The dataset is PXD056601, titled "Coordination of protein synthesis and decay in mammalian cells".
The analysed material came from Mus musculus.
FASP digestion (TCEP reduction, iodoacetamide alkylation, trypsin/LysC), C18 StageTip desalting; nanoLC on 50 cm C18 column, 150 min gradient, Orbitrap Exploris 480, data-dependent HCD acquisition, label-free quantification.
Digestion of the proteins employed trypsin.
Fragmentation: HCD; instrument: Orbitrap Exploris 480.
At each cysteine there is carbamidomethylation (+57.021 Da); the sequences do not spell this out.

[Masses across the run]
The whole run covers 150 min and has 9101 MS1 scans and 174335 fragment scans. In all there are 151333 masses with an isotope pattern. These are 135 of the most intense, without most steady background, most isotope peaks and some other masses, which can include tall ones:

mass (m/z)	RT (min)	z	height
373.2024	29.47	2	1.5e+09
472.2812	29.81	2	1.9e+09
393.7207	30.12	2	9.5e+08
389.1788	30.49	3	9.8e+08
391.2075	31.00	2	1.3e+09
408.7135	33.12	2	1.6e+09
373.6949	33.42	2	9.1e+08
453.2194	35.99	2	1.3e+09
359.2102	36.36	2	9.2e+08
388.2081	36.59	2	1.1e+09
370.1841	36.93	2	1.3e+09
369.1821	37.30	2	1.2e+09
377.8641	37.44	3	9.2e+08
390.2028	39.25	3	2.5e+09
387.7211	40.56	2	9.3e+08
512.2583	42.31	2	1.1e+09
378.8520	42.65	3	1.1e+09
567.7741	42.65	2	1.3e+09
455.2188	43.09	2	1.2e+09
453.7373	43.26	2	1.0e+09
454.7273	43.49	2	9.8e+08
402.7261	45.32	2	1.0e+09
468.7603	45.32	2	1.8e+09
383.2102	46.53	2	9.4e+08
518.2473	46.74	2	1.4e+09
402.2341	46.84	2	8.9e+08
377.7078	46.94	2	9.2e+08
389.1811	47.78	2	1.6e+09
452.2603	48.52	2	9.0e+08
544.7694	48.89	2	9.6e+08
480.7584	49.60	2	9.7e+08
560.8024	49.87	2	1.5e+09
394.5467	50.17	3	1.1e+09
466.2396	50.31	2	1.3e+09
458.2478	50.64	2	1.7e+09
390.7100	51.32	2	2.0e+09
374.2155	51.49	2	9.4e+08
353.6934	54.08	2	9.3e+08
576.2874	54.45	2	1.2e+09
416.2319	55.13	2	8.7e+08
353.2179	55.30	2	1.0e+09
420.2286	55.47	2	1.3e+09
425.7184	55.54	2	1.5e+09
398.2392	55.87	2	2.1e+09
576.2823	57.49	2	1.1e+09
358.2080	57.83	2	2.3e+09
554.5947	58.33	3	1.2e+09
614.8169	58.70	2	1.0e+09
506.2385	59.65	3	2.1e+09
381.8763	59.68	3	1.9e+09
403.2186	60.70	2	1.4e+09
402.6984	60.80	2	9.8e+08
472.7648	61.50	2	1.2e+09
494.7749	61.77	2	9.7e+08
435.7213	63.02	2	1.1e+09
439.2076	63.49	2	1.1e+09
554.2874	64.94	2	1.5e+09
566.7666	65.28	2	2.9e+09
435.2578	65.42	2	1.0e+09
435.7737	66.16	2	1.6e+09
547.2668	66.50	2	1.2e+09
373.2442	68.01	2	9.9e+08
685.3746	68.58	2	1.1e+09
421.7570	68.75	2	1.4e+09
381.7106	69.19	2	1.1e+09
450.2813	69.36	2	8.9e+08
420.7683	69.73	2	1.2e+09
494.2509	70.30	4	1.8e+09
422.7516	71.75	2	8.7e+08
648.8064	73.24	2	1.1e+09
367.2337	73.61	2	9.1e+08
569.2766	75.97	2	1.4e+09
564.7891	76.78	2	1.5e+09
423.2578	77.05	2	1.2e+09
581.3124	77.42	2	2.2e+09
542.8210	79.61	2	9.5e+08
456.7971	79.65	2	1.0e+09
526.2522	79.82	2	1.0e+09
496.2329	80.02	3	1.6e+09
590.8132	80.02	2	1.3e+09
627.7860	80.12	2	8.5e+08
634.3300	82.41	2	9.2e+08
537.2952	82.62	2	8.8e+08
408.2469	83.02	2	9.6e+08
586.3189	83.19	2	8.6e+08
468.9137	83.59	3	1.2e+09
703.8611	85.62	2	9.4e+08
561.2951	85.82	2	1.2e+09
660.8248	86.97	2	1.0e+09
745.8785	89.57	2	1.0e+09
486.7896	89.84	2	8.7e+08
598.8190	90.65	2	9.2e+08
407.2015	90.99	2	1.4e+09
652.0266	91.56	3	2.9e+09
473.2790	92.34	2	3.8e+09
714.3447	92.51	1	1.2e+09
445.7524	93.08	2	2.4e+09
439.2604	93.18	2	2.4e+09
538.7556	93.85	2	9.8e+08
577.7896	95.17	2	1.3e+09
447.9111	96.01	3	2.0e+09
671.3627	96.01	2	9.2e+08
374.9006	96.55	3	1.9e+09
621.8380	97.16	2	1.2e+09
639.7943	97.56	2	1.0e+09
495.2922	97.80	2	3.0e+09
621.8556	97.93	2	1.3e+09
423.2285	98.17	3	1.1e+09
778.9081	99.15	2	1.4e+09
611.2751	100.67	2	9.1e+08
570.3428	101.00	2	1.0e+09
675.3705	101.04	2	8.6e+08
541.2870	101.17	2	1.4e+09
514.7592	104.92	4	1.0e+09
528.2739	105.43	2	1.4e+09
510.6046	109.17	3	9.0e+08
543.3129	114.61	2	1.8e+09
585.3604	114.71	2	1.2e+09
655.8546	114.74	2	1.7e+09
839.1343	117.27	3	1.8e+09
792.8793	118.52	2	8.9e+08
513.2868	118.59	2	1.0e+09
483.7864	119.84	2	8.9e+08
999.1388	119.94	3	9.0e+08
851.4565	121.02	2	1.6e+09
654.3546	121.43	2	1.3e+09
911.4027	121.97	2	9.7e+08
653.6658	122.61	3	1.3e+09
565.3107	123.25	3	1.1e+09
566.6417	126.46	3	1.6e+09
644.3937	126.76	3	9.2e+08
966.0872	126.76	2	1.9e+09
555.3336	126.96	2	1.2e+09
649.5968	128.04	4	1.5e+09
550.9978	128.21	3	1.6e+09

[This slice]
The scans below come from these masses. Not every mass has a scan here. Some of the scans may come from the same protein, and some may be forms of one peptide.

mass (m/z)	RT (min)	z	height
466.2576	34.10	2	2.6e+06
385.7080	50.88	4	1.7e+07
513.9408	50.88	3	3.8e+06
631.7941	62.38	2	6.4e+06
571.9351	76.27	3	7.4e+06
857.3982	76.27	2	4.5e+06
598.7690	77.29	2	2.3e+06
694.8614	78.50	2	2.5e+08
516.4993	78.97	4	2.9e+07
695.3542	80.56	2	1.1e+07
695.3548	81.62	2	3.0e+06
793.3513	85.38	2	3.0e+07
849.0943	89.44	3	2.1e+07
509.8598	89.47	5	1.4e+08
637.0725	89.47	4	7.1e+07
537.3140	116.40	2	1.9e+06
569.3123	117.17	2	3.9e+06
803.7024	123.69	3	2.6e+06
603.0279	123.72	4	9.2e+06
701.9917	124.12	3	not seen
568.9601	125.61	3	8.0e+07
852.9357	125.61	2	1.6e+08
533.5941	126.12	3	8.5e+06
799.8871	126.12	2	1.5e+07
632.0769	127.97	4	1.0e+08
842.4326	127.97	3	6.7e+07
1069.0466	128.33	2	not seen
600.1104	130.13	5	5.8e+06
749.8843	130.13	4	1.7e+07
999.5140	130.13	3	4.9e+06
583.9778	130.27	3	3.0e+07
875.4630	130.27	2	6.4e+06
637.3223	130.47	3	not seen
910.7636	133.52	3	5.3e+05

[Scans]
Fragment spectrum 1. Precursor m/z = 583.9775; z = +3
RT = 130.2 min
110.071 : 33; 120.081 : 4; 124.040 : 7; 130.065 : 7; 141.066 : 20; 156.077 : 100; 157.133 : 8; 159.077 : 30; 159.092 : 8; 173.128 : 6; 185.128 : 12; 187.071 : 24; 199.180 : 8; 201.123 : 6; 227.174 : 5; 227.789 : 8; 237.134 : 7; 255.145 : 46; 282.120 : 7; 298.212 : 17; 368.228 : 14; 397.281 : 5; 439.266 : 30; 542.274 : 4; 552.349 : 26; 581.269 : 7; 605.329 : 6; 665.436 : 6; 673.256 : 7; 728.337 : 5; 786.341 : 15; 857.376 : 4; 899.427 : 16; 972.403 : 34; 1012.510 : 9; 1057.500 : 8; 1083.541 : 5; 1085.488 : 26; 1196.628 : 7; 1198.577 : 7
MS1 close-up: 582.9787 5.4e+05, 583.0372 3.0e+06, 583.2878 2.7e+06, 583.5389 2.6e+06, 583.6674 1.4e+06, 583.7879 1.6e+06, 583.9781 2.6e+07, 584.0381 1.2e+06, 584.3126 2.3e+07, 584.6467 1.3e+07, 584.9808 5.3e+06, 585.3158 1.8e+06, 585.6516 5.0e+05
Fragment annotation:
156.077: y1 +H
255.145: y2 +V
368.228: y3 +I
439.266: y4 +A
552.349: y5 +L
665.436: y6 +L
187.071: b2 +GE
581.269: b6
728.337: b7 +F
857.376: b8 +E
972.403: b9 +D
1085.488: b10 +L
1198.577: b11 +L
237.134: y2-H2O
159.077: a2
1057.500: a10
157.133: int(LA-CO)
173.128: int(LS-CO)
185.128: int(LA)
199.180: int(LL-CO)
201.123: int(LS)
227.174: int(LL)
282.120: int(SGH)
298.212: int(LLA)
397.281: int(LAIV)
110.071: H immonium
120.081: F immonium
Peptide: GELSGHFEDLLLAIVH
Chance of being right: 99%
Protein: Annexin A3 (Anxa3, O35639)

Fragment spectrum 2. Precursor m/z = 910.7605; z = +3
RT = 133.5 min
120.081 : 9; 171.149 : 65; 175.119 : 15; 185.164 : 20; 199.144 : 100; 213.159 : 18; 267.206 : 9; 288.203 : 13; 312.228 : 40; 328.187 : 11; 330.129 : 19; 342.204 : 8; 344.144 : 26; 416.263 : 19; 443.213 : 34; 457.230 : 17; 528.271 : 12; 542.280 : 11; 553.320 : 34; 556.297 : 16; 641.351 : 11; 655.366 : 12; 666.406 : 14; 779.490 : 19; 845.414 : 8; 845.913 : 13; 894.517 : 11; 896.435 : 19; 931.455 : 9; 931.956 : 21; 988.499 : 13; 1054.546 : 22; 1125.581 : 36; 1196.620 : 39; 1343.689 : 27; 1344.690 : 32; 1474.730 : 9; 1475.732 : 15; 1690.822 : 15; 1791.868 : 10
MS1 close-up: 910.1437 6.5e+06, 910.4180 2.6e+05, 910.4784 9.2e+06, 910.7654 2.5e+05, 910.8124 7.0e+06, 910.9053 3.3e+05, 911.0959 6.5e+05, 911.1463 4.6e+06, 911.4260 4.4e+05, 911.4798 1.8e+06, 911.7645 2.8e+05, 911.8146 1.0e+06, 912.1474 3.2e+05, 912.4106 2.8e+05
Fragment annotation: none
Peptide: not identified

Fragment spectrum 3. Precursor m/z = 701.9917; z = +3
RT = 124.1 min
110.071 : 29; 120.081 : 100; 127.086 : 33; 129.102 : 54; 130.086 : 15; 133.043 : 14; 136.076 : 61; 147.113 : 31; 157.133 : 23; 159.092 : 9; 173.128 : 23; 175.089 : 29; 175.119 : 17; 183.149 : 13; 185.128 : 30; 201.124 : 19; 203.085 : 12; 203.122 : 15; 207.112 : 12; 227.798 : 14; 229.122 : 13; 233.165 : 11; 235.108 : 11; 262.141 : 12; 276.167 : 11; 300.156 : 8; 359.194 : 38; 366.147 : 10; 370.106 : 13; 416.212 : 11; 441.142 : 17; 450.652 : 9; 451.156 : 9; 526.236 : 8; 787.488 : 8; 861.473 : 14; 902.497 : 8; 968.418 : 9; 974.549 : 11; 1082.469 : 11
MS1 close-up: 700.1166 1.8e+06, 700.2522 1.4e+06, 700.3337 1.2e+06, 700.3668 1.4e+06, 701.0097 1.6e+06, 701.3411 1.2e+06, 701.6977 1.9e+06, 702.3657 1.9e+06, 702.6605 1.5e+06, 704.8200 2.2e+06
Fragment annotation:
147.113: y1 +K
416.212: y4 +PDG
968.418: y8
1082.469: y9 +N
203.085: b2 +AM
366.147: b3 +Y
129.102: y1-H2O
130.086: y1-NH3
175.089: a2
300.156: int(AID)
110.071: H immonium
136.076: Y immonium
159.092: W immonium
Peptide: AMYAIDLMLNWDNHPDGK
Chance of being right: 90%
Protein: Tubulin--tyrosine ligase-like protein 12 (Ttll12, Q3UDE2)

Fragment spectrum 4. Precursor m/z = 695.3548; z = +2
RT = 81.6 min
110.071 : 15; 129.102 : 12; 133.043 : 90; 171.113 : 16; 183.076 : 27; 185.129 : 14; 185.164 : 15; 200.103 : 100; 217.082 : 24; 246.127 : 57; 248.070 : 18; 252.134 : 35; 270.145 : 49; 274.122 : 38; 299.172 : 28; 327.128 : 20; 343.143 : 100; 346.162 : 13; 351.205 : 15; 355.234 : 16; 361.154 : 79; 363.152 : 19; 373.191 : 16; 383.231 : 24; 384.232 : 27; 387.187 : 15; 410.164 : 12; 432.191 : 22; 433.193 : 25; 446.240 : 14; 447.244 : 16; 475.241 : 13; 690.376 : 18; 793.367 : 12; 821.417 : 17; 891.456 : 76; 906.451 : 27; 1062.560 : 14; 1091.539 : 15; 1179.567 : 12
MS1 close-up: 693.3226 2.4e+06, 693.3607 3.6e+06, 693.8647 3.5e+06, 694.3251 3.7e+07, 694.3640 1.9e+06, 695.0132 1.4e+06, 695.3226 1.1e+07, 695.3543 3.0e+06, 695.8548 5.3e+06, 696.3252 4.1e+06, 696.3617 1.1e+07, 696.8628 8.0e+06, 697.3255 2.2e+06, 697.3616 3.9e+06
Fragment annotation:
351.205: y3 +FGK
891.456: y9
446.240: y9++
1091.539: y11 +AQ[Deamidated]
200.103: b2 +AQ
299.172: b3 +V
129.102: y1-H2O
183.076: b2-NH3
327.128: int(PGGD)
387.187: int(GDTI)
Peptide: AQVAQ[Deamidated]PGGDTIFGK
Chance of being right: 60%
Other contenders: anything else [40%]
Protein: Adenosine 5'-monophosphoramidase HINT1 (Hint1, P70349), if the peptide is right

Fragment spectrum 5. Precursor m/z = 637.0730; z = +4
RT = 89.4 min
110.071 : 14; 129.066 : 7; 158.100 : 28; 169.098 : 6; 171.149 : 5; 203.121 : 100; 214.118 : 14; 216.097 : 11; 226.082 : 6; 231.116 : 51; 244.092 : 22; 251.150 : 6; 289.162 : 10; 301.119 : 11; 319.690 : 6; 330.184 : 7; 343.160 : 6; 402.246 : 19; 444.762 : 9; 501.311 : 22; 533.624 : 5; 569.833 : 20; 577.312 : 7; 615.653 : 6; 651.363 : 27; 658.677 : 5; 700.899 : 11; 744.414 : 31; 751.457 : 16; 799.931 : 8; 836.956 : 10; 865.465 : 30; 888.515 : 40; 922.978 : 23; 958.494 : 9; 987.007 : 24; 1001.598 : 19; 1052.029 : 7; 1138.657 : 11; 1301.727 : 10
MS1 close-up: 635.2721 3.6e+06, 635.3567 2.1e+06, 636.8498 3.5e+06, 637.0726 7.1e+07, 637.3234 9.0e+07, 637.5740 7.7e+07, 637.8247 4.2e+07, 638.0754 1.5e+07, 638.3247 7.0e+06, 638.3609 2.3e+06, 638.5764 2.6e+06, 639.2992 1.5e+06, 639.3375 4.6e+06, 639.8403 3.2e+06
Fragment annotation:
289.162: y3 +GGR
402.246: y4 +L
501.311: y5 +V
319.690: y6++ +H
751.457: y7 +L
888.515: y8 +H
444.762: y8++
1001.598: y9 +I
1138.657: y10 +H
569.833: y10++
1301.727: y11 +Y
651.363: y11++
700.899: y12++ +V
744.414: y13++ +S
836.956: y15++ +GQ
865.465: y16++ +G
577.312: y16+++
922.978: y17++ +D
615.653: y17+++
958.494: y18++ +A
987.007: y19++ +G
231.116: b2 +MV
330.184: b3 +V
799.931: y14-NH3++
203.121: a2
129.066: int(GA)
214.118: int(VN)
216.097: int(QS)
226.082: int(NE-H2O)
244.092: int(NE)
251.150: int(HI)
343.160: int(VNE)
110.071: H immonium
Peptide: MVVNEGADGGQSVYHIHLHVLGGR
Chance of being right: 99%
Protein: Adenosine 5'-monophosphoramidase HINT1 (Hint1, P70349)

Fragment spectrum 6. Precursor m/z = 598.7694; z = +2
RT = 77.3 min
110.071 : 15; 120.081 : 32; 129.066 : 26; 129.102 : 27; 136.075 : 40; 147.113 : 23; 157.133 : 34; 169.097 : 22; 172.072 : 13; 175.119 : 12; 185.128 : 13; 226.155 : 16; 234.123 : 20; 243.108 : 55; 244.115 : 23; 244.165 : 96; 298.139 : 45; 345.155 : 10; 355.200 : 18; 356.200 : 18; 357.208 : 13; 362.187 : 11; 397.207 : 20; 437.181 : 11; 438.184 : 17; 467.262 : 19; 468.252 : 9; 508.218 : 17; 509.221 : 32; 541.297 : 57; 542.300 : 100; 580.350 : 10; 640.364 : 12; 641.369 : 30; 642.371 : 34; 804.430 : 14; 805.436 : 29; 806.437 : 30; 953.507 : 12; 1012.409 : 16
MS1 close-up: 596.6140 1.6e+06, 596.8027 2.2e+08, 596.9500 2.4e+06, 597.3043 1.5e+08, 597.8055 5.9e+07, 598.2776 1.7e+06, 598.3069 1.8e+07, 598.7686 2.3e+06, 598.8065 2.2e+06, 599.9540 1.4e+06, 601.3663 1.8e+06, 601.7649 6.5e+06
Fragment annotation:
147.113: y1 +K
1012.409: y8
185.128: b2 +AL
129.102: y1-H2O
157.133: a2
136.075: Y immonium
Peptide: ALDDLDDYEK
Chance of being right: 30%
Other contenders: anything else [70%]
Protein: Tubulin--tyrosine ligase-like protein 12 (Ttll12, Q3UDE2), if the peptide is right

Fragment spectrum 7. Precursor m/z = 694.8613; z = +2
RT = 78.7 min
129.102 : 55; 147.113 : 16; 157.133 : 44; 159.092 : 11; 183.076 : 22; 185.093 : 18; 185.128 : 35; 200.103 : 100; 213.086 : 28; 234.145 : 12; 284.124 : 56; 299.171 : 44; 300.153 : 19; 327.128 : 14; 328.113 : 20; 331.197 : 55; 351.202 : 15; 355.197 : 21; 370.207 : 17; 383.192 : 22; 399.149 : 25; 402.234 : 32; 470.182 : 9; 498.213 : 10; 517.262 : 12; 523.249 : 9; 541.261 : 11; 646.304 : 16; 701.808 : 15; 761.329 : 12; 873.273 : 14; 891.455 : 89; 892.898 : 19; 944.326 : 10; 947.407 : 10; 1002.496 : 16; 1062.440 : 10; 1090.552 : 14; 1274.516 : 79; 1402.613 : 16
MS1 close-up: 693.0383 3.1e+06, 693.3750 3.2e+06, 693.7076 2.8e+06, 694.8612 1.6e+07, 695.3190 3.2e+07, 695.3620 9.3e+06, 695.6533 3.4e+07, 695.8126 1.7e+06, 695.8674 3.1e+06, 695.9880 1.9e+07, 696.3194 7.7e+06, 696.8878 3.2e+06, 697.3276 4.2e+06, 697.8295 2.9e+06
Fragment annotation:
147.113: y1 +K
351.202: y3 +FG
891.455: y9
1090.552: y11 +AQ
200.103: b2 +AQ
299.171: b3 +V
370.207: b4 +A
129.102: y1-H2O
1002.496: y10-NH3
183.076: b2-NH3
327.128: int(PGGD)
541.261: int(PGGDTI)
Peptide: AQVAQPGGDTIFGK
Chance of being right: 90%
Protein: Adenosine 5'-monophosphoramidase HINT1 (Hint1, P70349)
Further peaks fit a co-eluting peptide: IADPDAVKPDDWDEDAPSK, charge 3, m/z 695.32; its peaks: b2 185.128, y2 234.145, b3 300.153, y3 331.197, y4 402.234, y5 517.262, y6 646.304, y7 761.329, y8 947.407, y9 1062.440, y11 1274.516, y12 1402.613

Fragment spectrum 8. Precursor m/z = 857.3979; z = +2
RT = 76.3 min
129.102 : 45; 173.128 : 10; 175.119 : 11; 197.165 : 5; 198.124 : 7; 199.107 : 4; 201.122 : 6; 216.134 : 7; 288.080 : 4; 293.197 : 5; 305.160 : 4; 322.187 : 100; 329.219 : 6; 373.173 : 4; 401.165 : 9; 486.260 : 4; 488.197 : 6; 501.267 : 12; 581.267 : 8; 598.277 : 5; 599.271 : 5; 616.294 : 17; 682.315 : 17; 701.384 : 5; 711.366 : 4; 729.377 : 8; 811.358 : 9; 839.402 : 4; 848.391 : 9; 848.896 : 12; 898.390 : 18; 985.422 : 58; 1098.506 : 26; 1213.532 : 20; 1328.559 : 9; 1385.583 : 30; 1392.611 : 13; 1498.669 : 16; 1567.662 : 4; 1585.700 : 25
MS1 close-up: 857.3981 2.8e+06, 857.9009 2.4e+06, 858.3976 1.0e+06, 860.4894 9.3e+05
Fragment annotation:
175.119: y1 +R
322.187: y2 +F
581.267: y5 +SGD
682.315: y6 +T
811.358: y7 +E
898.390: y8 +S
985.422: y9 +S
1098.506: y10 +I
1213.532: y11 +D
1328.559: y12 +D
1385.583: y13 +G
1498.669: y14 +L
1585.700: y15 +S
216.134: b2 +KS
329.219: b3 +L
501.267: b5 +GD
616.294: b6 +D
729.377: b7 +I
1392.611: b14
305.160: y2-NH3
198.124: b2-H2O
199.107: b2-NH3
598.277: b6-H2O
599.271: b6-NH3
711.366: b7-H2O
701.384: a7
848.391: parent-H2O++
173.128: int(SL-CO)
201.122: int(SL)
288.080: int(GDD)
373.173: int(SLGD)
401.165: int(LGDD)
848.896: parent-H2O++ M+1
Peptide: KSLGDDISSETSGDFR
Chance of being right: 99%
Protein: Annexin A3 (Anxa3, O35639)

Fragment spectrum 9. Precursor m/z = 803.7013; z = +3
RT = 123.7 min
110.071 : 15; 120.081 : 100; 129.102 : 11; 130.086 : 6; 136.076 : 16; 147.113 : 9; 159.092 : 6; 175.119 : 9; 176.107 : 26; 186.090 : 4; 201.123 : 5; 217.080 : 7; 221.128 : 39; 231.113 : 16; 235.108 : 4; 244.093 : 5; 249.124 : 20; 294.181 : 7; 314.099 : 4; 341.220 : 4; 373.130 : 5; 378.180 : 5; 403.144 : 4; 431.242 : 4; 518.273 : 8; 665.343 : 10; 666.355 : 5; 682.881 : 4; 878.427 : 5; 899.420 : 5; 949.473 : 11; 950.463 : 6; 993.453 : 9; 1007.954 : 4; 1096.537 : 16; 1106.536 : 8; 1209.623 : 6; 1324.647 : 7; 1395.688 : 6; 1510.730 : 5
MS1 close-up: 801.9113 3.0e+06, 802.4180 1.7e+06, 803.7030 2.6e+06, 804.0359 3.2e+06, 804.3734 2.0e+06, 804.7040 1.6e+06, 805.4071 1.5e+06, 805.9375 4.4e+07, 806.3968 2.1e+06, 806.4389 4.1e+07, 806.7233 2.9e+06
Fragment annotation:
147.113: y1 +K
294.181: y2 +F
431.242: y3 +H
518.273: y4 +S
665.343: y5 +F
949.473: y7 +FH
1096.537: y8 +F
1209.623: y9 +I
1324.647: y10 +D
1395.688: y11 +A
1510.730: y12 +D
899.420: y15++ +SEA
249.124: b2 +FT
129.102: y1-H2O
130.086: y1-NH3
231.113: b2-H2O
378.180: b3-H2O
221.128: a2
217.080: int(TD)
235.108: int(FS)
403.144: int(DSEA)
110.071: H immonium
120.081: F immonium
Peptide: FTFTDSEADADIFFHFSHFK
Chance of being right: 99%
Protein: Tubulin--tyrosine ligase-like protein 12 (Ttll12, Q3UDE2)

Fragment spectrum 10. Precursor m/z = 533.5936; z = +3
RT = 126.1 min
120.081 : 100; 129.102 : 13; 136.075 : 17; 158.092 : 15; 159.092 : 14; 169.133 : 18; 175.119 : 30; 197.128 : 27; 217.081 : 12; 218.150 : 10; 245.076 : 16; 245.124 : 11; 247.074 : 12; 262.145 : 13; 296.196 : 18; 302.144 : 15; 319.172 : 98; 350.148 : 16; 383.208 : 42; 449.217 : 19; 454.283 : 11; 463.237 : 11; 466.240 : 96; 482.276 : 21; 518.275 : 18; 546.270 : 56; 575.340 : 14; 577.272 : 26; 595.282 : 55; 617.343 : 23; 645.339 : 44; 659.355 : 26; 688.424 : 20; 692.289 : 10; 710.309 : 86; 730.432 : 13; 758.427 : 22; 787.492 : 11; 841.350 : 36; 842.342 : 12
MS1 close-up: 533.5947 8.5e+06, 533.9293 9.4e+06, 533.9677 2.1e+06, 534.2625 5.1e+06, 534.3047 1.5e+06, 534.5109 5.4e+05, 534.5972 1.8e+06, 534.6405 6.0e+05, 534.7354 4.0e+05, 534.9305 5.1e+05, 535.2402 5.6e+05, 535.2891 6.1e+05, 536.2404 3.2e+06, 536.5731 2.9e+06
Fragment annotation:
175.119: y1 +R
319.172: y3 +GS
466.240: y4 +F
595.282: y5 +E
710.309: y6 +D
841.350: y7 +M
197.128: b2 +VP
296.196: b3 +V
482.276: b4 +W
645.339: b5 +Y
758.427: b6 +I
158.092: y1-NH3
245.124: y2-NH3
302.144: y3-NH3
449.217: y4-NH3
577.272: y5-H2O
169.133: a2
454.283: a4
617.343: a5
730.432: a6
217.081: int(DE-CO)
245.076: int(DE)
247.074: int(MD)
350.148: int(WY)
383.208: int(PVW)
463.237: int(WYI)
546.270: int(PVWY)
659.355: int(PVWYI)
120.081: F immonium
136.075: Y immonium
159.092: W immonium
Peptide: VPVWYIMDEFGSR
Chance of being right: 99%
Protein: Tubulin--tyrosine ligase-like protein 12 (Ttll12, Q3UDE2)

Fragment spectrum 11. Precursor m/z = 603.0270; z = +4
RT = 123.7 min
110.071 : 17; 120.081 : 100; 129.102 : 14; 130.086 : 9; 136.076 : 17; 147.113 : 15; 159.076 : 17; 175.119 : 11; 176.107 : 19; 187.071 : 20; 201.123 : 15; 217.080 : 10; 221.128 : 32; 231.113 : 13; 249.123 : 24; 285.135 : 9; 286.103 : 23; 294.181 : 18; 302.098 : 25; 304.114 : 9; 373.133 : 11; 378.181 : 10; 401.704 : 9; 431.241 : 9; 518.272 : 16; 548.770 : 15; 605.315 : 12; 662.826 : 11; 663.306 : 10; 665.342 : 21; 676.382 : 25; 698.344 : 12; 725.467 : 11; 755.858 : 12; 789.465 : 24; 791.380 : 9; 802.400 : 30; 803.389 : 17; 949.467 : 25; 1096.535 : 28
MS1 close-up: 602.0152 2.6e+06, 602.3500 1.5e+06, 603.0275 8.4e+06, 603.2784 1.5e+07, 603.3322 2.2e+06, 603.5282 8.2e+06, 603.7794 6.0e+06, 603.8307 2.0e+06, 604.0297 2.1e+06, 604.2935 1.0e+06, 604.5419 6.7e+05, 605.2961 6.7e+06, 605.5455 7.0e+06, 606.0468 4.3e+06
The same neutral mass as scan 9, in a different charge state and at about the same time. The peaks in common include scan 9's b2, y1, y2, y3, y4, y5, y7 and y8.
Fragment annotation:
147.113: y1 +K
294.181: y2 +F
431.241: y3 +H
518.272: y4 +S
665.342: y5 +F
802.400: y6 +H
401.704: y6++
949.467: y7 +F
1096.535: y8 +F
548.770: y8++
605.315: y9++ +I
662.826: y10++ +D
698.344: y11++ +A
755.858: y12++ +D
791.380: y13++ +A
249.123: b2 +FT
129.102: y1-H2O
130.086: y1-NH3
231.113: b2-H2O
378.181: b3-H2O
221.128: a2
159.076: int(AD-CO)
187.071: int(AD)
217.080: int(TD)
285.135: int(FH)
286.103: int(TDS-H2O)
302.098: int(DAD)
304.114: int(TDS)
373.133: int(ADAD)
110.071: H immonium
120.081: F immonium
Peptide: FTFTDSEADADIFFHFSHFK
Chance of being right: 99%
Protein: Tubulin--tyrosine ligase-like protein 12 (Ttll12, Q3UDE2)

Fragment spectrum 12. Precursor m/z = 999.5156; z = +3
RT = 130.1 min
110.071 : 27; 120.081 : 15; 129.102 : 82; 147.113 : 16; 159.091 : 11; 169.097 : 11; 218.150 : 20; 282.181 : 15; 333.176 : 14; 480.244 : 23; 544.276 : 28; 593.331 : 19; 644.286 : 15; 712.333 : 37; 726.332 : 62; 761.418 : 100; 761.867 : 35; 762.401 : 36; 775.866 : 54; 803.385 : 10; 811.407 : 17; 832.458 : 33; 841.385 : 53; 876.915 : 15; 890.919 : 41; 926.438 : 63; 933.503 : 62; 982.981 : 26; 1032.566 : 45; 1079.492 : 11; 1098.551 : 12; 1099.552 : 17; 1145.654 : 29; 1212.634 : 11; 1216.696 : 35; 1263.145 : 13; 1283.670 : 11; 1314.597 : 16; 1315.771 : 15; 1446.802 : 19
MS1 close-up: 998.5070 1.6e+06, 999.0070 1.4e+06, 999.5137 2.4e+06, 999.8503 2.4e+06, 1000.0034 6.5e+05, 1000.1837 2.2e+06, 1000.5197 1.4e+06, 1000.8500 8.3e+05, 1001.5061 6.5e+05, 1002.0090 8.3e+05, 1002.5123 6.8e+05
Fragment annotation:
147.113: y1 +K
218.150: y2 +A
333.176: y3 +D
480.244: y4 +F
593.331: y5 +L
761.418: y7 +PA
832.458: y8 +A
933.503: y9 +T
1032.566: y10 +V
1145.654: y11 +L
1216.696: y12 +A
1315.771: y13 +V
1446.802: y14 +M
1263.145: y24++
644.286: b6
1314.597: b12
726.332: b13++ +H
775.866: b14++ +V
841.385: b15++ +M
890.919: b16++ +V
926.438: b17++ +A
982.981: b18++ +L
129.102: y1-H2O
169.097: int(AP)
282.181: int(PAL)
544.276: int(PALFD)
110.071: H immonium
120.081: F immonium
Peptide: DDLKGDLSGHFEHVMVALVTAPALFDAK
Chance of being right: 99%
Protein: Annexin A3 (Anxa3, O35639)

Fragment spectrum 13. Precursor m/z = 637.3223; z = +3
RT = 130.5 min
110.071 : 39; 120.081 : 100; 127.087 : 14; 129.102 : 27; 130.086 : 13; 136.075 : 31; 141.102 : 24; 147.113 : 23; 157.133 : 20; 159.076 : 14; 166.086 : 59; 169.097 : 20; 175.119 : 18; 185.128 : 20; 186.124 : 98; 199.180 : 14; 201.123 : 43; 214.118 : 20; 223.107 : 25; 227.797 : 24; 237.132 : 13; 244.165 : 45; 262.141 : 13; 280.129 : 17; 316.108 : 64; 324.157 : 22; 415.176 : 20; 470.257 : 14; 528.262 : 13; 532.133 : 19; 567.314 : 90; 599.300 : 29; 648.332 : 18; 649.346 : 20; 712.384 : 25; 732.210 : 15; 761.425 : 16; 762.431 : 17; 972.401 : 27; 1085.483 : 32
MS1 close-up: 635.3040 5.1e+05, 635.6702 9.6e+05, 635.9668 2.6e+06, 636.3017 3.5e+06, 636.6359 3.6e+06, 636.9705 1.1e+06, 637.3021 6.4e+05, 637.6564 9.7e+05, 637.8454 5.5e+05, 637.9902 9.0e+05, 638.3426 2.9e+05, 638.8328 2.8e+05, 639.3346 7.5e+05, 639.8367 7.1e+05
Compared with scan 1, this peptide measures about 160.03 Da heavier. Shared peaks include that scan's b9 and b10. Moved by the same mass: that scan's y1 to 316.108 (y2 here), y2 to 415.176 (y3 here), y3 to 528.262 (y4 here), y4 to 599.300 (y5 here), y5 to 712.384 (y6 here).
Fragment annotation:
316.108: y2 +HC
415.176: y3 +V
528.262: y4 +I
599.300: y5 +A
712.384: y6 +L
972.401: b9
1085.483: b10 +L
159.076: a2
110.071: H immonium
120.081: F immonium
Peptide: GELSGHFEDLLLAIVHC
Chance of being right: 90%
Protein: Annexin A3 (Anxa3, O35639)

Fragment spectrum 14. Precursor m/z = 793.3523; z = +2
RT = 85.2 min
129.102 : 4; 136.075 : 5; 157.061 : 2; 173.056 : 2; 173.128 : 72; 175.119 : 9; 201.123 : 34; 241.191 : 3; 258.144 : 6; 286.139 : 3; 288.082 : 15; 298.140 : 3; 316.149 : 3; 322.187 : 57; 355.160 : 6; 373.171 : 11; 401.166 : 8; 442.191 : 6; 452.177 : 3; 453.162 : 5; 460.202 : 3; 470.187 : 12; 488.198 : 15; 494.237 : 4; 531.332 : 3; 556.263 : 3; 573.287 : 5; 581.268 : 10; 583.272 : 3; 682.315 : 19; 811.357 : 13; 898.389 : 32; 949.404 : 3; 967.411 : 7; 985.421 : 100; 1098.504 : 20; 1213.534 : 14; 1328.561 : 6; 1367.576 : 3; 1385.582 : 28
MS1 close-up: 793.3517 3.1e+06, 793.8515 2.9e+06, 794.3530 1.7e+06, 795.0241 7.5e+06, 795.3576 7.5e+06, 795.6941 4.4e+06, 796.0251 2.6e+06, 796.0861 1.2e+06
Compared with scan 8, the neutral mass is about 128.09 Da lighter. The peaks in common include scan 8's y6, y7, y8, y9, y10, y11, y12 and y13. Moved by the same mass: that scan's b3 to 201.123 (b2 here), b5 to 373.171 (b4 here), b6 to 488.198 (b5 here).
Fragment annotation:
175.119: y1 +R
322.187: y2 +F
494.237: y4 +GD
581.268: y5 +S
682.315: y6 +T
811.357: y7 +E
898.389: y8 +S
985.421: y9 +S
1098.504: y10 +I
1213.534: y11 +D
1328.561: y12 +D
1385.582: y13 +G
201.123: b2 +SL
258.144: b3 +G
373.171: b4 +D
488.198: b5 +D
967.411: y9-H2O
1367.576: y13-H2O
355.160: b4-H2O
470.187: b5-H2O
583.272: b6-H2O
173.128: a2
460.202: a5
173.056: int(GD)
286.139: int(LGD)
288.082: int(GDD)
298.140: int(DIS-H2O)
316.149: int(DIS)
401.166: int(LGDD)
Peptide: SLGDDISSETSGDFR
Chance of being right: 99%
Protein: Annexin A3 (Anxa3, O35639)

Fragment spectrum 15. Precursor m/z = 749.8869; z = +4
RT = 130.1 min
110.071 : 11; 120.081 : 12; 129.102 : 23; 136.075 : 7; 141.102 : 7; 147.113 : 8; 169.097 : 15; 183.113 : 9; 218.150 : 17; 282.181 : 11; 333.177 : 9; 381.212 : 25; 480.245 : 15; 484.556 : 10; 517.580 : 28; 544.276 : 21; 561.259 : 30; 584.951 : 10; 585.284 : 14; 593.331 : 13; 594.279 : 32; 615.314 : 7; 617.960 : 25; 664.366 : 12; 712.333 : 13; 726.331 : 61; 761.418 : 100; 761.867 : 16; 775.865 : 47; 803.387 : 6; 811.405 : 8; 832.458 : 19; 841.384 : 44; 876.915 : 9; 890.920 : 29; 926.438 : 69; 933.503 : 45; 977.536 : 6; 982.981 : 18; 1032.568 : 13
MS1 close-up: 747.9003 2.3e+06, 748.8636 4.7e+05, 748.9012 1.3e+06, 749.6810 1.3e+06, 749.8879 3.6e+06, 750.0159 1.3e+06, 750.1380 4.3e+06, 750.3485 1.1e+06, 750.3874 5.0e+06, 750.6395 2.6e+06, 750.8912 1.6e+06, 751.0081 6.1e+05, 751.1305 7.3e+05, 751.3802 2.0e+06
The same neutral mass as scan 12, in a different charge state and at about the same time. The peaks in common include that scan's y2, y3, y4, y5, y7, y8, y9 and y10.
Fragment annotation:
147.113: y1 +K
218.150: y2 +A
333.177: y3 +D
480.245: y4 +F
593.331: y5 +L
664.366: y6 +A
761.418: y7 +P
381.212: y7++
832.458: y8 +A
933.503: y9 +T
1032.568: y10 +V
726.331: b13++
484.556: b13+++
775.865: b14++ +V
517.580: b14+++
841.384: b15++ +M
561.259: b15+++
890.920: b16++ +V
594.279: b16+++
926.438: b17++ +A
617.960: b17+++
982.981: b18++ +L
129.102: y1-H2O
141.102: int(AP-CO)
169.097: int(AP)
282.181: int(PAL)
544.276: int(PALFD)
615.314: int(PALFDA)
110.071: H immonium
120.081: F immonium
Peptide: DDLKGDLSGHFEHVMVALVTAPALFDAK
Chance of being right: 99%
Protein: Annexin A3 (Anxa3, O35639)

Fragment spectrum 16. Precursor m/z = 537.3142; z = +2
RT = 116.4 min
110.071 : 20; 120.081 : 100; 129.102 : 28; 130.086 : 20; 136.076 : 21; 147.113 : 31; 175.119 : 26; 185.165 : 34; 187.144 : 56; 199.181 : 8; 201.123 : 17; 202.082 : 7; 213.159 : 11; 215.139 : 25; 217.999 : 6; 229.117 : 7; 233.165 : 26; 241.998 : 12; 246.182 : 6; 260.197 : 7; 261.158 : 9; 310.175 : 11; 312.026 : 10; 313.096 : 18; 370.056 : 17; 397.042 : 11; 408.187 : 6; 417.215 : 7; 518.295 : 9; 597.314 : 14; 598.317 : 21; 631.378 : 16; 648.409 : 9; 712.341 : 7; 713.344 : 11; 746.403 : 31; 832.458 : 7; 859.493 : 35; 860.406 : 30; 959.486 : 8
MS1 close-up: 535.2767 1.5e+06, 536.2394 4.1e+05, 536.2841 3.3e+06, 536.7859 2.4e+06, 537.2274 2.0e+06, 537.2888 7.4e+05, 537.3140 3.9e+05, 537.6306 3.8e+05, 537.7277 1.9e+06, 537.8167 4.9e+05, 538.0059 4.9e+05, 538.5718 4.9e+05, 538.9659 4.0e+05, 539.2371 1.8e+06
Fragment annotation:
175.119: y1 +R
518.295: y4 +LTE
631.378: y5 +I
746.403: y6 +N[Deamidated]
859.493: y7 +I
215.139: b2 +TL
187.144: a2
Peptide: TLIN[Deamidated]ILTER
Chance of being right: 99%
Protein: Annexin A3 (Anxa3, O35639)

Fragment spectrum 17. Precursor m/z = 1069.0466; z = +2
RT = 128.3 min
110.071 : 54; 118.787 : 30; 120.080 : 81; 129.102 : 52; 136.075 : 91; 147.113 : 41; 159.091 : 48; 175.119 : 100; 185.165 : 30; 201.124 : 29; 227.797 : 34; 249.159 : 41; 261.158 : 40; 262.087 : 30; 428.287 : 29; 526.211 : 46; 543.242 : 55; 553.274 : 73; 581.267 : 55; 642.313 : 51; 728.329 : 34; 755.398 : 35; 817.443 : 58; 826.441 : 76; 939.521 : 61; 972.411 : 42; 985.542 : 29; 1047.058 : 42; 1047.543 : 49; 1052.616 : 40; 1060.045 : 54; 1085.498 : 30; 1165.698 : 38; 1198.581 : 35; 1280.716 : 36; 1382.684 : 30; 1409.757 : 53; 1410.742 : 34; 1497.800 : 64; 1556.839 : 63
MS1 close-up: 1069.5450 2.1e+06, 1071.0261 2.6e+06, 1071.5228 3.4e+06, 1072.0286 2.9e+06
Relative to scan 13, this peptide measures about 227.13 Da heavier. The peaks in common include that scan's b9 and b10. Shifted by that mass: scan 13's y2 to 543.242 (y4 here), y3 to 642.313 (y5 here), y4 to 755.398 (y6 here), y5 to 826.441 (y7 here), y6 to 939.521 (y8 here).
Fragment annotation:
175.119: y1 +R
543.242: y4 +HCA
642.313: y5 +V
755.398: y6 +I
826.441: y7 +A
939.521: y8 +L
1052.616: y9 +L
1165.698: y10 +L
1280.716: y11 +D
1409.757: y12 +E
1556.839: y13 +F
581.267: b6
728.329: b7 +F
972.411: b9 +ED
1085.498: b10 +L
1198.581: b11 +L
1382.684: b13 +LA
526.211: y4-NH3
553.274: a6
1060.045: parent-H2O++
201.124: int(LS)
110.071: H immonium
120.080: F immonium
Peptide: GELSGHFEDLLLAIVHCAR
Chance of being right: 99%
Protein: Annexin A3 (Anxa3, O35639)

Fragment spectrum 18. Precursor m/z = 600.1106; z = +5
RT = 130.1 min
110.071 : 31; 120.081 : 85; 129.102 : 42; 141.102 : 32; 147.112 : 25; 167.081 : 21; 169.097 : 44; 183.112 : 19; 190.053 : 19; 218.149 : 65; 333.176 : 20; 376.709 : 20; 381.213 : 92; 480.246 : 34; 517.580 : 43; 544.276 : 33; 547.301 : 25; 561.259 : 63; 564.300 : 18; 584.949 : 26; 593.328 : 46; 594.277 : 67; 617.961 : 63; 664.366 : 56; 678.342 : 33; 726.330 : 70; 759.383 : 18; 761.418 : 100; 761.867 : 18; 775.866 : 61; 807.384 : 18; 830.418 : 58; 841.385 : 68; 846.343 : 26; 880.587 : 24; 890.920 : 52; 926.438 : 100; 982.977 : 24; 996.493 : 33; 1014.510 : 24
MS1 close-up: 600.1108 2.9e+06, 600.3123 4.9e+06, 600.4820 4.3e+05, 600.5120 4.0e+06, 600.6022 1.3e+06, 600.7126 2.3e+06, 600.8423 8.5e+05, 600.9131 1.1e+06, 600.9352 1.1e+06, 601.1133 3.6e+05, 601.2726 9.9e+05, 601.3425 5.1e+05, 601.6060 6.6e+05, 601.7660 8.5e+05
Same neutral mass as scan 15, at another charge and at about the same time. Shared peaks include that scan's y1, y2, y3, y4, y5, y6, y7 and y7++.
Fragment annotation:
147.112: y1 +K
218.149: y2 +A
333.176: y3 +D
480.246: y4 +F
593.328: y5 +L
664.366: y6 +A
761.418: y7 +P
381.213: y7++
726.330: b13++
775.866: b14++ +V
517.580: b14+++
841.385: b15++ +M
561.259: b15+++
890.920: b16++ +V
594.277: b16+++
926.438: b17++ +A
617.961: b17+++
982.977: b18++ +L
129.102: y1-H2O
141.102: int(AP-CO)
169.097: int(AP)
544.276: int(PALFD)
110.071: H immonium
120.081: F immonium
Peptide: DDLKGDLSGHFEHVMVALVTAPALFDAK
Chance of being right: 90%
Protein: Annexin A3 (Anxa3, O35639)

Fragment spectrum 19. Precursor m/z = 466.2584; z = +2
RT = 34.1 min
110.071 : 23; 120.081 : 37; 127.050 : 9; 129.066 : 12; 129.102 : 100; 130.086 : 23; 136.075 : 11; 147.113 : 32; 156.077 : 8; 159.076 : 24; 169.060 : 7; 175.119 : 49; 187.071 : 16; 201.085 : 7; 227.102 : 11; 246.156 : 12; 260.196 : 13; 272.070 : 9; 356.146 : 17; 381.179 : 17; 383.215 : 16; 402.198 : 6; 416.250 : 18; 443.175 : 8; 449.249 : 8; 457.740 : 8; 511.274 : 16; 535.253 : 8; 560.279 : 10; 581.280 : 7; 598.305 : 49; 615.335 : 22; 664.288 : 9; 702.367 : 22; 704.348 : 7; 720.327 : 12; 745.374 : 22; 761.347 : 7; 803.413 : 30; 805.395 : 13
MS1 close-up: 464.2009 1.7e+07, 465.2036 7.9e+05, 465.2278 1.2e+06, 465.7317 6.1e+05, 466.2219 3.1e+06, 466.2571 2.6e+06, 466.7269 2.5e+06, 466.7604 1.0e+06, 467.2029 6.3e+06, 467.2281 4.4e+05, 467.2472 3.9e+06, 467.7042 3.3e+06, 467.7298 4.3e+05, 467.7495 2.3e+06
Fragment annotation:
147.113: y1 +K
260.196: y2 +L
615.335: y5 +PEE
702.367: y6 +S
803.413: y7 +T
129.102: y1-H2O
130.086: y1-NH3
598.305: y5-NH3
457.740: parent-NH3++
356.146: int(PEE)
443.175: int(SPEE)
Peptide: KTSPEELK
Chance of being right: 99%
Protein: Large subunit GTPase 1 homolog (Lsg1, Q3UM18)

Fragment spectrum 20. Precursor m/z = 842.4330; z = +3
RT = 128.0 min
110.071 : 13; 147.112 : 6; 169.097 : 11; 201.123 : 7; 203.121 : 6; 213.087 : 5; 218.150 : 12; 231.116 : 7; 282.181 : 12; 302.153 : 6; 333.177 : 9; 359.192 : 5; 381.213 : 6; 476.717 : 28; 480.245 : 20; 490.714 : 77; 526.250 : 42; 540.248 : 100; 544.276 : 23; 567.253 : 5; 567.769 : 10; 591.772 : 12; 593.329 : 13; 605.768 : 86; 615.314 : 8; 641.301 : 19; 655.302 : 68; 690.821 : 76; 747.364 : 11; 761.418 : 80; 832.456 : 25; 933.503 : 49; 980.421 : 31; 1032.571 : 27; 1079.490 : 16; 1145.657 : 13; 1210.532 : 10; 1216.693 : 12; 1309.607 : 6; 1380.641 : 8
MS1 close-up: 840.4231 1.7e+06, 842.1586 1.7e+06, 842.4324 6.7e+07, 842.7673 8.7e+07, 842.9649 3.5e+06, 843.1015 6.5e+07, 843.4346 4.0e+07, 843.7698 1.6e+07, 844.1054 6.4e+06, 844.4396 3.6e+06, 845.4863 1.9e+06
Against scan 18, the neutral mass is about 471.24 Da lighter. Recurring here: scan 18's y1, y2, y3, y4, y5, y7 and y7++. Moved by the same mass, divided by the ion's charge: that scan's b13++ to 490.714 (b9++ here), b14++ to 540.248 (b10++ here), b15++ to 605.768 (b11++ here), b16++ to 655.302 (b12++ here), b17++ to 690.821 (b13++ here).
Fragment annotation:
147.112: y1 +K
218.150: y2 +A
333.177: y3 +D
480.245: y4 +F
593.329: y5 +L
761.418: y7 +PA
381.213: y7++
832.456: y8 +A
933.503: y9 +T
1032.571: y10 +V
1145.657: y11 +L
1216.693: y12 +A
567.253: b6
980.421: b9 +FEH
490.714: b9++
1079.490: b10 +V
540.248: b10++
1210.532: b11 +M
605.768: b11++
1309.607: b12 +V
655.302: b12++
1380.641: b13 +A
690.821: b13++
747.364: b14++ +L
201.123: y2-NH3
169.097: int(AP)
203.121: int(VM-CO)
231.116: int(VM)
282.181: int(PAL)
302.153: int(MVA)
544.276: int(PALFD)
615.314: int(PALFDA)
110.071: H immonium
Peptide: GDLSGHFEHVMVALVTAPALFDAK
Chance of being right: 99%
Protein: Annexin A3 (Anxa3, O35639)

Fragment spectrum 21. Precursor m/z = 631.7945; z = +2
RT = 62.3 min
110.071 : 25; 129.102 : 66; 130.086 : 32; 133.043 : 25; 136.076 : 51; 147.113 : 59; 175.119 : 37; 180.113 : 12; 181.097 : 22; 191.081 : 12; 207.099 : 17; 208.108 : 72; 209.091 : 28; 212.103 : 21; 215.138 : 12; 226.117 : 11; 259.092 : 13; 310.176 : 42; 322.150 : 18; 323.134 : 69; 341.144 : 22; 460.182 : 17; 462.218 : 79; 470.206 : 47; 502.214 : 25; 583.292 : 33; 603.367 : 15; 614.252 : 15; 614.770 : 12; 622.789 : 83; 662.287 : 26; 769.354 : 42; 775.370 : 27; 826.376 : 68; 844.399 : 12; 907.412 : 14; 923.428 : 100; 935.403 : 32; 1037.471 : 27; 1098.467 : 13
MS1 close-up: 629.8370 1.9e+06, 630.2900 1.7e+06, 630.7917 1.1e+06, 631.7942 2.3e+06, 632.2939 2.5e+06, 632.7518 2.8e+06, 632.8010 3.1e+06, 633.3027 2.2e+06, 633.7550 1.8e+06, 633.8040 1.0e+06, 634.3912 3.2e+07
Fragment annotation:
147.113: y1 +K
310.176: y2 +Y
470.206: y3 +C
583.292: y4 +L
769.354: y6 +GE
826.376: y7 +G
923.428: y8 +P
462.218: y8++
1037.471: y9 +N
226.117: b2 +QP
129.102: y1-H2O
130.086: y1-NH3
208.108: b2-H2O
209.091: b2-NH3
322.150: b3-H2O
323.134: b3-NH3
662.287: b7-H2O
775.370: b8-H2O
935.403: b9-H2O
1098.467: b10-H2O
622.789: parent-H2O++
212.103: int(PN)
341.144: int(PGGE)
133.043: C(cam) immonium
136.076: Y immonium
Peptide: QPNPGGELCYK
Chance of being right: 99%
Protein: Tubulin--tyrosine ligase-like protein 12 (Ttll12, Q3UDE2)

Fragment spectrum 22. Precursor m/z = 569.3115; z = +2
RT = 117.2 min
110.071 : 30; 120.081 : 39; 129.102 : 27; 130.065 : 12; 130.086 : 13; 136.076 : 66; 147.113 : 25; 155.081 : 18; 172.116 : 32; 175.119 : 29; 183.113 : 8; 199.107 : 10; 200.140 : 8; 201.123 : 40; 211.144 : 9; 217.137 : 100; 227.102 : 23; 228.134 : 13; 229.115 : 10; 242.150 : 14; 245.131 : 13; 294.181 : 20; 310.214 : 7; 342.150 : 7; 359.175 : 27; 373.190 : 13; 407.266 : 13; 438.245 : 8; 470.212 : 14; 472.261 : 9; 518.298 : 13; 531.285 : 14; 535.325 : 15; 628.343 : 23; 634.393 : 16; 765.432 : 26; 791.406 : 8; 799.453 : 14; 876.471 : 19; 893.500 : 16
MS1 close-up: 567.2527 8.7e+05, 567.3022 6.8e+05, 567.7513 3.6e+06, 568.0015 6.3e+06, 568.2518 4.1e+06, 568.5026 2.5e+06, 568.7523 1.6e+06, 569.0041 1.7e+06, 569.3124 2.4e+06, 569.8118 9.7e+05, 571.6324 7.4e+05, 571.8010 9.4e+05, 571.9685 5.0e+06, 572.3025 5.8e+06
Fragment annotation:
147.113: y1 +K
294.181: y2 +F
407.266: y3 +L
535.325: y4 +Q
634.393: y5 +V
765.432: y6 +M
893.500: y7 +Q
245.131: b2 +ML
373.190: b3 +Q
129.102: y1-H2O
130.086: y1-NH3
518.298: y4-NH3
876.471: y7-NH3
217.137: a2
200.140: int(VQ-CO)
228.134: int(VQ)
242.150: int(LQ)
359.175: int(QMV)
472.261: int(LQMV)
120.081: F immonium
Peptide: MLQMVQLFK
Chance of being right: 99%
Protein: SEC14 domain and spectrin repeat-containing protein 1 (Sestd1, Q80UK0)

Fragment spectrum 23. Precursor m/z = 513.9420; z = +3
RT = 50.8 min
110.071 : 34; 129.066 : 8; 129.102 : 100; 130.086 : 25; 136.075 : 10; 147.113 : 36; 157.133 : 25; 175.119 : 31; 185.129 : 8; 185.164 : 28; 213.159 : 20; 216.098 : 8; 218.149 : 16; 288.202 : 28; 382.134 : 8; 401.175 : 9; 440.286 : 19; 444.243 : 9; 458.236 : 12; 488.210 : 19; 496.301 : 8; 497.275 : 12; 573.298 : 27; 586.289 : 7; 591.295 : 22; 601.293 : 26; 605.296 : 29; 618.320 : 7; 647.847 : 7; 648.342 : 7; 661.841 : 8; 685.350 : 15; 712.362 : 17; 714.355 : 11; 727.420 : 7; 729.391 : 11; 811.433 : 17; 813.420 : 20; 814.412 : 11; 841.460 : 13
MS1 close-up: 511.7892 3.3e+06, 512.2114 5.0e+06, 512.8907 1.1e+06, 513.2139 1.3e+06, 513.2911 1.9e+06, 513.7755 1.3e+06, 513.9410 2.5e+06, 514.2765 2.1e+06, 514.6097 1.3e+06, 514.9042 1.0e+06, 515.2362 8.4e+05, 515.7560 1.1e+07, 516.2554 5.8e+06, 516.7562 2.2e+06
Fragment annotation:
147.113: y1 +K
218.149: y2 +A
712.362: y6
811.433: y7 +V
401.175: b3 +RDE
488.210: b4 +S
601.293: b5 +L
729.391: b6 +K
605.296: b10++
661.841: b11++ +L
129.102: y1-H2O
130.086: y1-NH3
573.298: a5
382.134: int(DEH)
110.071: H immonium
Peptide: RDESLKVDEHLAK
Chance of being right: 99%
Protein: Annexin A3 (Anxa3, O35639)

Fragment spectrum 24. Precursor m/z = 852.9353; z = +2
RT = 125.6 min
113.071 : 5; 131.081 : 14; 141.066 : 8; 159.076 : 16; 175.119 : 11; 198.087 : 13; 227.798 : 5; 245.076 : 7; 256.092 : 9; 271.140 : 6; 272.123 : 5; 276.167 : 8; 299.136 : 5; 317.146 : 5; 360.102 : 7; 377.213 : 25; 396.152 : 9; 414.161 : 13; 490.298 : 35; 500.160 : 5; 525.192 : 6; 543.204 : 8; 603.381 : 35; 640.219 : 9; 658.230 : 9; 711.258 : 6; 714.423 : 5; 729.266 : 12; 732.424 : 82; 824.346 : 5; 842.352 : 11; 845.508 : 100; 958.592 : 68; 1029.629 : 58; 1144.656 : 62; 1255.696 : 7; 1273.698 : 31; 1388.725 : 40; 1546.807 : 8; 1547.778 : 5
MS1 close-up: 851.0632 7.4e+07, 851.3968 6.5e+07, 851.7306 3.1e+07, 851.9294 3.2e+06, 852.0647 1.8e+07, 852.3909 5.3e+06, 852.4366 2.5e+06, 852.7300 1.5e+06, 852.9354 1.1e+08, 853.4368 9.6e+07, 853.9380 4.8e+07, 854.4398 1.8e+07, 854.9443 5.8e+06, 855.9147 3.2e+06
Fragment annotation:
175.119: y1 +R
276.167: y2 +T
377.213: y3 +T
490.298: y4 +L
603.381: y5 +I
732.424: y6 +E
845.508: y7 +I
958.592: y8 +L
1029.629: y9 +A
1144.656: y10 +D
1273.698: y11 +E
1388.725: y12 +D
1546.807: y14 +GT
159.076: b2 +GT
317.146: b4 +GT
1255.696: y11-H2O
141.066: b2-H2O
198.087: b3-H2O
299.136: b4-H2O
414.161: b5-H2O
543.204: b6-H2O
658.230: b7-H2O
729.266: b8-H2O
842.352: b9-H2O
131.081: a2
245.076: int(DE)
360.102: int(DED)
Peptide: GTGTDEDALIEILTTR
Chance of being right: 99%
Protein: Annexin A3 (Anxa3, O35639)

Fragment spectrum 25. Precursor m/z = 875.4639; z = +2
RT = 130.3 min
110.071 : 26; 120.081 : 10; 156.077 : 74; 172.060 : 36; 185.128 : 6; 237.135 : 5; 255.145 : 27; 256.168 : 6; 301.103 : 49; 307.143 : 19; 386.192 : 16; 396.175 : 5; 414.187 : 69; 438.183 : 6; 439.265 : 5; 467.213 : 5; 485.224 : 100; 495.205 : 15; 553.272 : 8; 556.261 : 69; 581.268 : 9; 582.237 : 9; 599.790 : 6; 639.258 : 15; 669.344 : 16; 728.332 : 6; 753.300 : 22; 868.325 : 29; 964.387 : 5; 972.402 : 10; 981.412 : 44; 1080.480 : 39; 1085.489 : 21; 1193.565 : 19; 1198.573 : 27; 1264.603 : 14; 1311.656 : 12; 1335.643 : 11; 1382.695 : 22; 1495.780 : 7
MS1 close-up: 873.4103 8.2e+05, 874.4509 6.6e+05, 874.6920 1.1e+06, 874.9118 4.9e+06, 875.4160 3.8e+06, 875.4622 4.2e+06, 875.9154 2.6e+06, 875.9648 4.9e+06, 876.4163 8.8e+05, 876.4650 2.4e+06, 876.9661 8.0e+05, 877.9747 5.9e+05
The same neutral mass as scan 1, in a different charge state and at about the same time. The peaks in common include scan 1's b6, b7, b9, b10, b11, y1, y2 and y4.
Fragment annotation:
156.077: y1 +H
255.145: y2 +V
439.265: y4 +AI
581.268: b6
728.332: b7 +F
972.402: b9 +ED
1085.489: b10 +L
1198.573: b11 +L
599.790: b11++
1311.656: b12 +L
1382.695: b13 +A
1495.780: b14 +I
237.135: y2-H2O
553.272: a6
110.071: H immonium
120.081: F immonium
Peptide: GELSGHFEDLLLAIVH
Chance of being right: 99%
Protein: Annexin A3 (Anxa3, O35639)

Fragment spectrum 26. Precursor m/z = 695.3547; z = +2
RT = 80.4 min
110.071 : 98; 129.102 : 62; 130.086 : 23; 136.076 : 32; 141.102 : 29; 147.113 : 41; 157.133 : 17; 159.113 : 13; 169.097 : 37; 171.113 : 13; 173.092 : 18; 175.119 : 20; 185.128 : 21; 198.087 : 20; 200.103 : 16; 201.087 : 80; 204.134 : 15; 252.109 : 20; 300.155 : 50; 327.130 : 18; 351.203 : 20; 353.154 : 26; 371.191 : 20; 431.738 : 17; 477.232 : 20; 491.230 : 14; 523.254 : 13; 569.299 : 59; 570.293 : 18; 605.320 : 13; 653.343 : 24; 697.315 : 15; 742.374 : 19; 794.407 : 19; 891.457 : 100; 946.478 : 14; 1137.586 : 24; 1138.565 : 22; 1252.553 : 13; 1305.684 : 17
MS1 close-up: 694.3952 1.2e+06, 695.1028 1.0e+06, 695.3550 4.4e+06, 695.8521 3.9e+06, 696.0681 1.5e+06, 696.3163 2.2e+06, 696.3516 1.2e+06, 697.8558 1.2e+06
Against scan 7, this peptide measures about 0.99 Da heavier. Recurring here: that scan's y1, y3 and y9. Shifted by that mass: that scan's b2 to 201.087, b3 to 300.155, b4 to 371.191.
Fragment annotation:
147.113: y1 +K
204.134: y2 +G
351.203: y3 +F
794.407: y8
891.457: y9 +P
201.087: b2 +AQ[Deamidated]
300.155: b3 +V
371.191: b4 +A
129.102: y1-H2O
130.086: y1-NH3
173.092: a2
327.130: int(PGGD)
477.232: int(DTIF)
Peptide: AQ[Deamidated]VAQPGGDTIFGK
Chance of being right: 99%
Protein: Adenosine 5'-monophosphoramidase HINT1 (Hint1, P70349)

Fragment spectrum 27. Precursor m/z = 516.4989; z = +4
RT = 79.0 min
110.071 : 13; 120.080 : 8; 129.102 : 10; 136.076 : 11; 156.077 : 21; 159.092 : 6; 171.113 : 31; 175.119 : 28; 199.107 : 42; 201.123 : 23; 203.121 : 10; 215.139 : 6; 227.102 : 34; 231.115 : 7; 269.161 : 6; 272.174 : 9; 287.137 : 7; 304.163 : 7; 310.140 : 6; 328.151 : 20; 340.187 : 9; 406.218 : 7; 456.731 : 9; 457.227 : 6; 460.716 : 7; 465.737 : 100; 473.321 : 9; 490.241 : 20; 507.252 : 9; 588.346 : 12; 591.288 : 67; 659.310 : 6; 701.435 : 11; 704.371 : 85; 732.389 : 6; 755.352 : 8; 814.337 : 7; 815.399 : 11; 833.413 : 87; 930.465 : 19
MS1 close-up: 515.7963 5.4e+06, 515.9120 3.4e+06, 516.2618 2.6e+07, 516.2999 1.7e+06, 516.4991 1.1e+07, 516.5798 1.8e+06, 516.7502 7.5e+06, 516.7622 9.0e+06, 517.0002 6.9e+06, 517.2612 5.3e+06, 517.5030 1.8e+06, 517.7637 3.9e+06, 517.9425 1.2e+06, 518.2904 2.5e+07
Fragment annotation:
156.077: y1 +H
269.161: y2 +L
406.218: y3 +H
136.076: y3+++
231.115: b2 +MV
203.121: a2
110.071: H immonium
Peptide: MVVNEGADGGQSVYHIHLH
Chance of being right: 35%
Other contenders: anything else [65%]
Protein: Adenosine 5'-monophosphoramidase HINT1 (Hint1, P70349), if the peptide is right

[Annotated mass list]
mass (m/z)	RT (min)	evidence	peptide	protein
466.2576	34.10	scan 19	KTSPEELK	Lsg1
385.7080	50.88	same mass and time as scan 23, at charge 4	RDESLKVDEHLAK	Anxa3
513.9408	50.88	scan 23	RDESLKVDEHLAK	Anxa3
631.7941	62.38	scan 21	QPNPGGELCYK	Ttll12
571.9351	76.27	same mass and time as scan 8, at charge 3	KSLGDDISSETSGDFR	Anxa3
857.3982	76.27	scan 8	KSLGDDISSETSGDFR	Anxa3
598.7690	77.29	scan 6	ALDDLDDYEK (only a guess)	Ttll12, if the peptide is right
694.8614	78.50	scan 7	AQVAQPGGDTIFGK	Hint1
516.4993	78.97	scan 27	MVVNEGADGGQSVYHIHLH (only a guess)	Hint1, if the peptide is right
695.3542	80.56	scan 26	AQ[Deamidated]VAQPGGDTIFGK	Hint1
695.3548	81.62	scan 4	AQVAQ[Deamidated]PGGDTIFGK (uncertain)	Hint1, if the peptide is right
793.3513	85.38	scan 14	SLGDDISSETSGDFR	Anxa3
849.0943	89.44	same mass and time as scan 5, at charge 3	MVVNEGADGGQSVYHIHLHVLGGR	Hint1
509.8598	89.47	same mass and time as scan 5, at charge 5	MVVNEGADGGQSVYHIHLHVLGGR	Hint1
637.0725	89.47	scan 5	MVVNEGADGGQSVYHIHLHVLGGR	Hint1
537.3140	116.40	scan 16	TLIN[Deamidated]ILTER	Anxa3
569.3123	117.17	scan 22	MLQMVQLFK	Sestd1
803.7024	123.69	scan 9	FTFTDSEADADIFFHFSHFK	Ttll12
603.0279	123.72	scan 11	FTFTDSEADADIFFHFSHFK	Ttll12
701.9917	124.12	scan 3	AMYAIDLMLNWDNHPDGK	Ttll12
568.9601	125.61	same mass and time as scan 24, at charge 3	GTGTDEDALIEILTTR	Anxa3
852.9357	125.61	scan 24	GTGTDEDALIEILTTR	Anxa3
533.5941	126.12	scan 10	VPVWYIMDEFGSR	Ttll12
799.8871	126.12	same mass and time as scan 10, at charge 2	VPVWYIMDEFGSR	Ttll12
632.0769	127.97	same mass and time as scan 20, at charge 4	GDLSGHFEHVMVALVTAPALFDAK	Anxa3
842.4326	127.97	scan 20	GDLSGHFEHVMVALVTAPALFDAK	Anxa3
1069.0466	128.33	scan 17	GELSGHFEDLLLAIVHCAR	Anxa3
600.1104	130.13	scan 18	DDLKGDLSGHFEHVMVALVTAPALFDAK	Anxa3
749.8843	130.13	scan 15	DDLKGDLSGHFEHVMVALVTAPALFDAK	Anxa3
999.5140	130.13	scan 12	DDLKGDLSGHFEHVMVALVTAPALFDAK	Anxa3
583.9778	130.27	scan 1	GELSGHFEDLLLAIVH	Anxa3
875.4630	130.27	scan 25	GELSGHFEDLLLAIVH	Anxa3
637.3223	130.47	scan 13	GELSGHFEDLLLAIVHC	Anxa3
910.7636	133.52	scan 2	unassigned	-

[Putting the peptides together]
- Scans 1, 8, 12, 13, 14, 15, 16, 17, 18, 20, 23, 24 and 25: 10 peptides of Annexin A3 (Anxa3, O35639). These scans cover residues 40-48, 70-97, 105-120, 138-153, 164-176 and 230-248 of its 323 residues.
- Scans 3, 9, 10, 11 and 21: 4 peptides of Tubulin--tyrosine ligase-like protein 12 (Ttll12, Q3UDE2). These scans cover residues 85-95, 183-195, 318-337 and 574-591 of its 639 residues. Scan 6 may belong here too.
- Scans 5, 7 and 26: 2 peptides of Adenosine 5'-monophosphoramidase HINT1 (Hint1, P70349). These scans cover residues 8-21 and 96-119 of its 126 residues. Scans 4 and 27 may belong here too.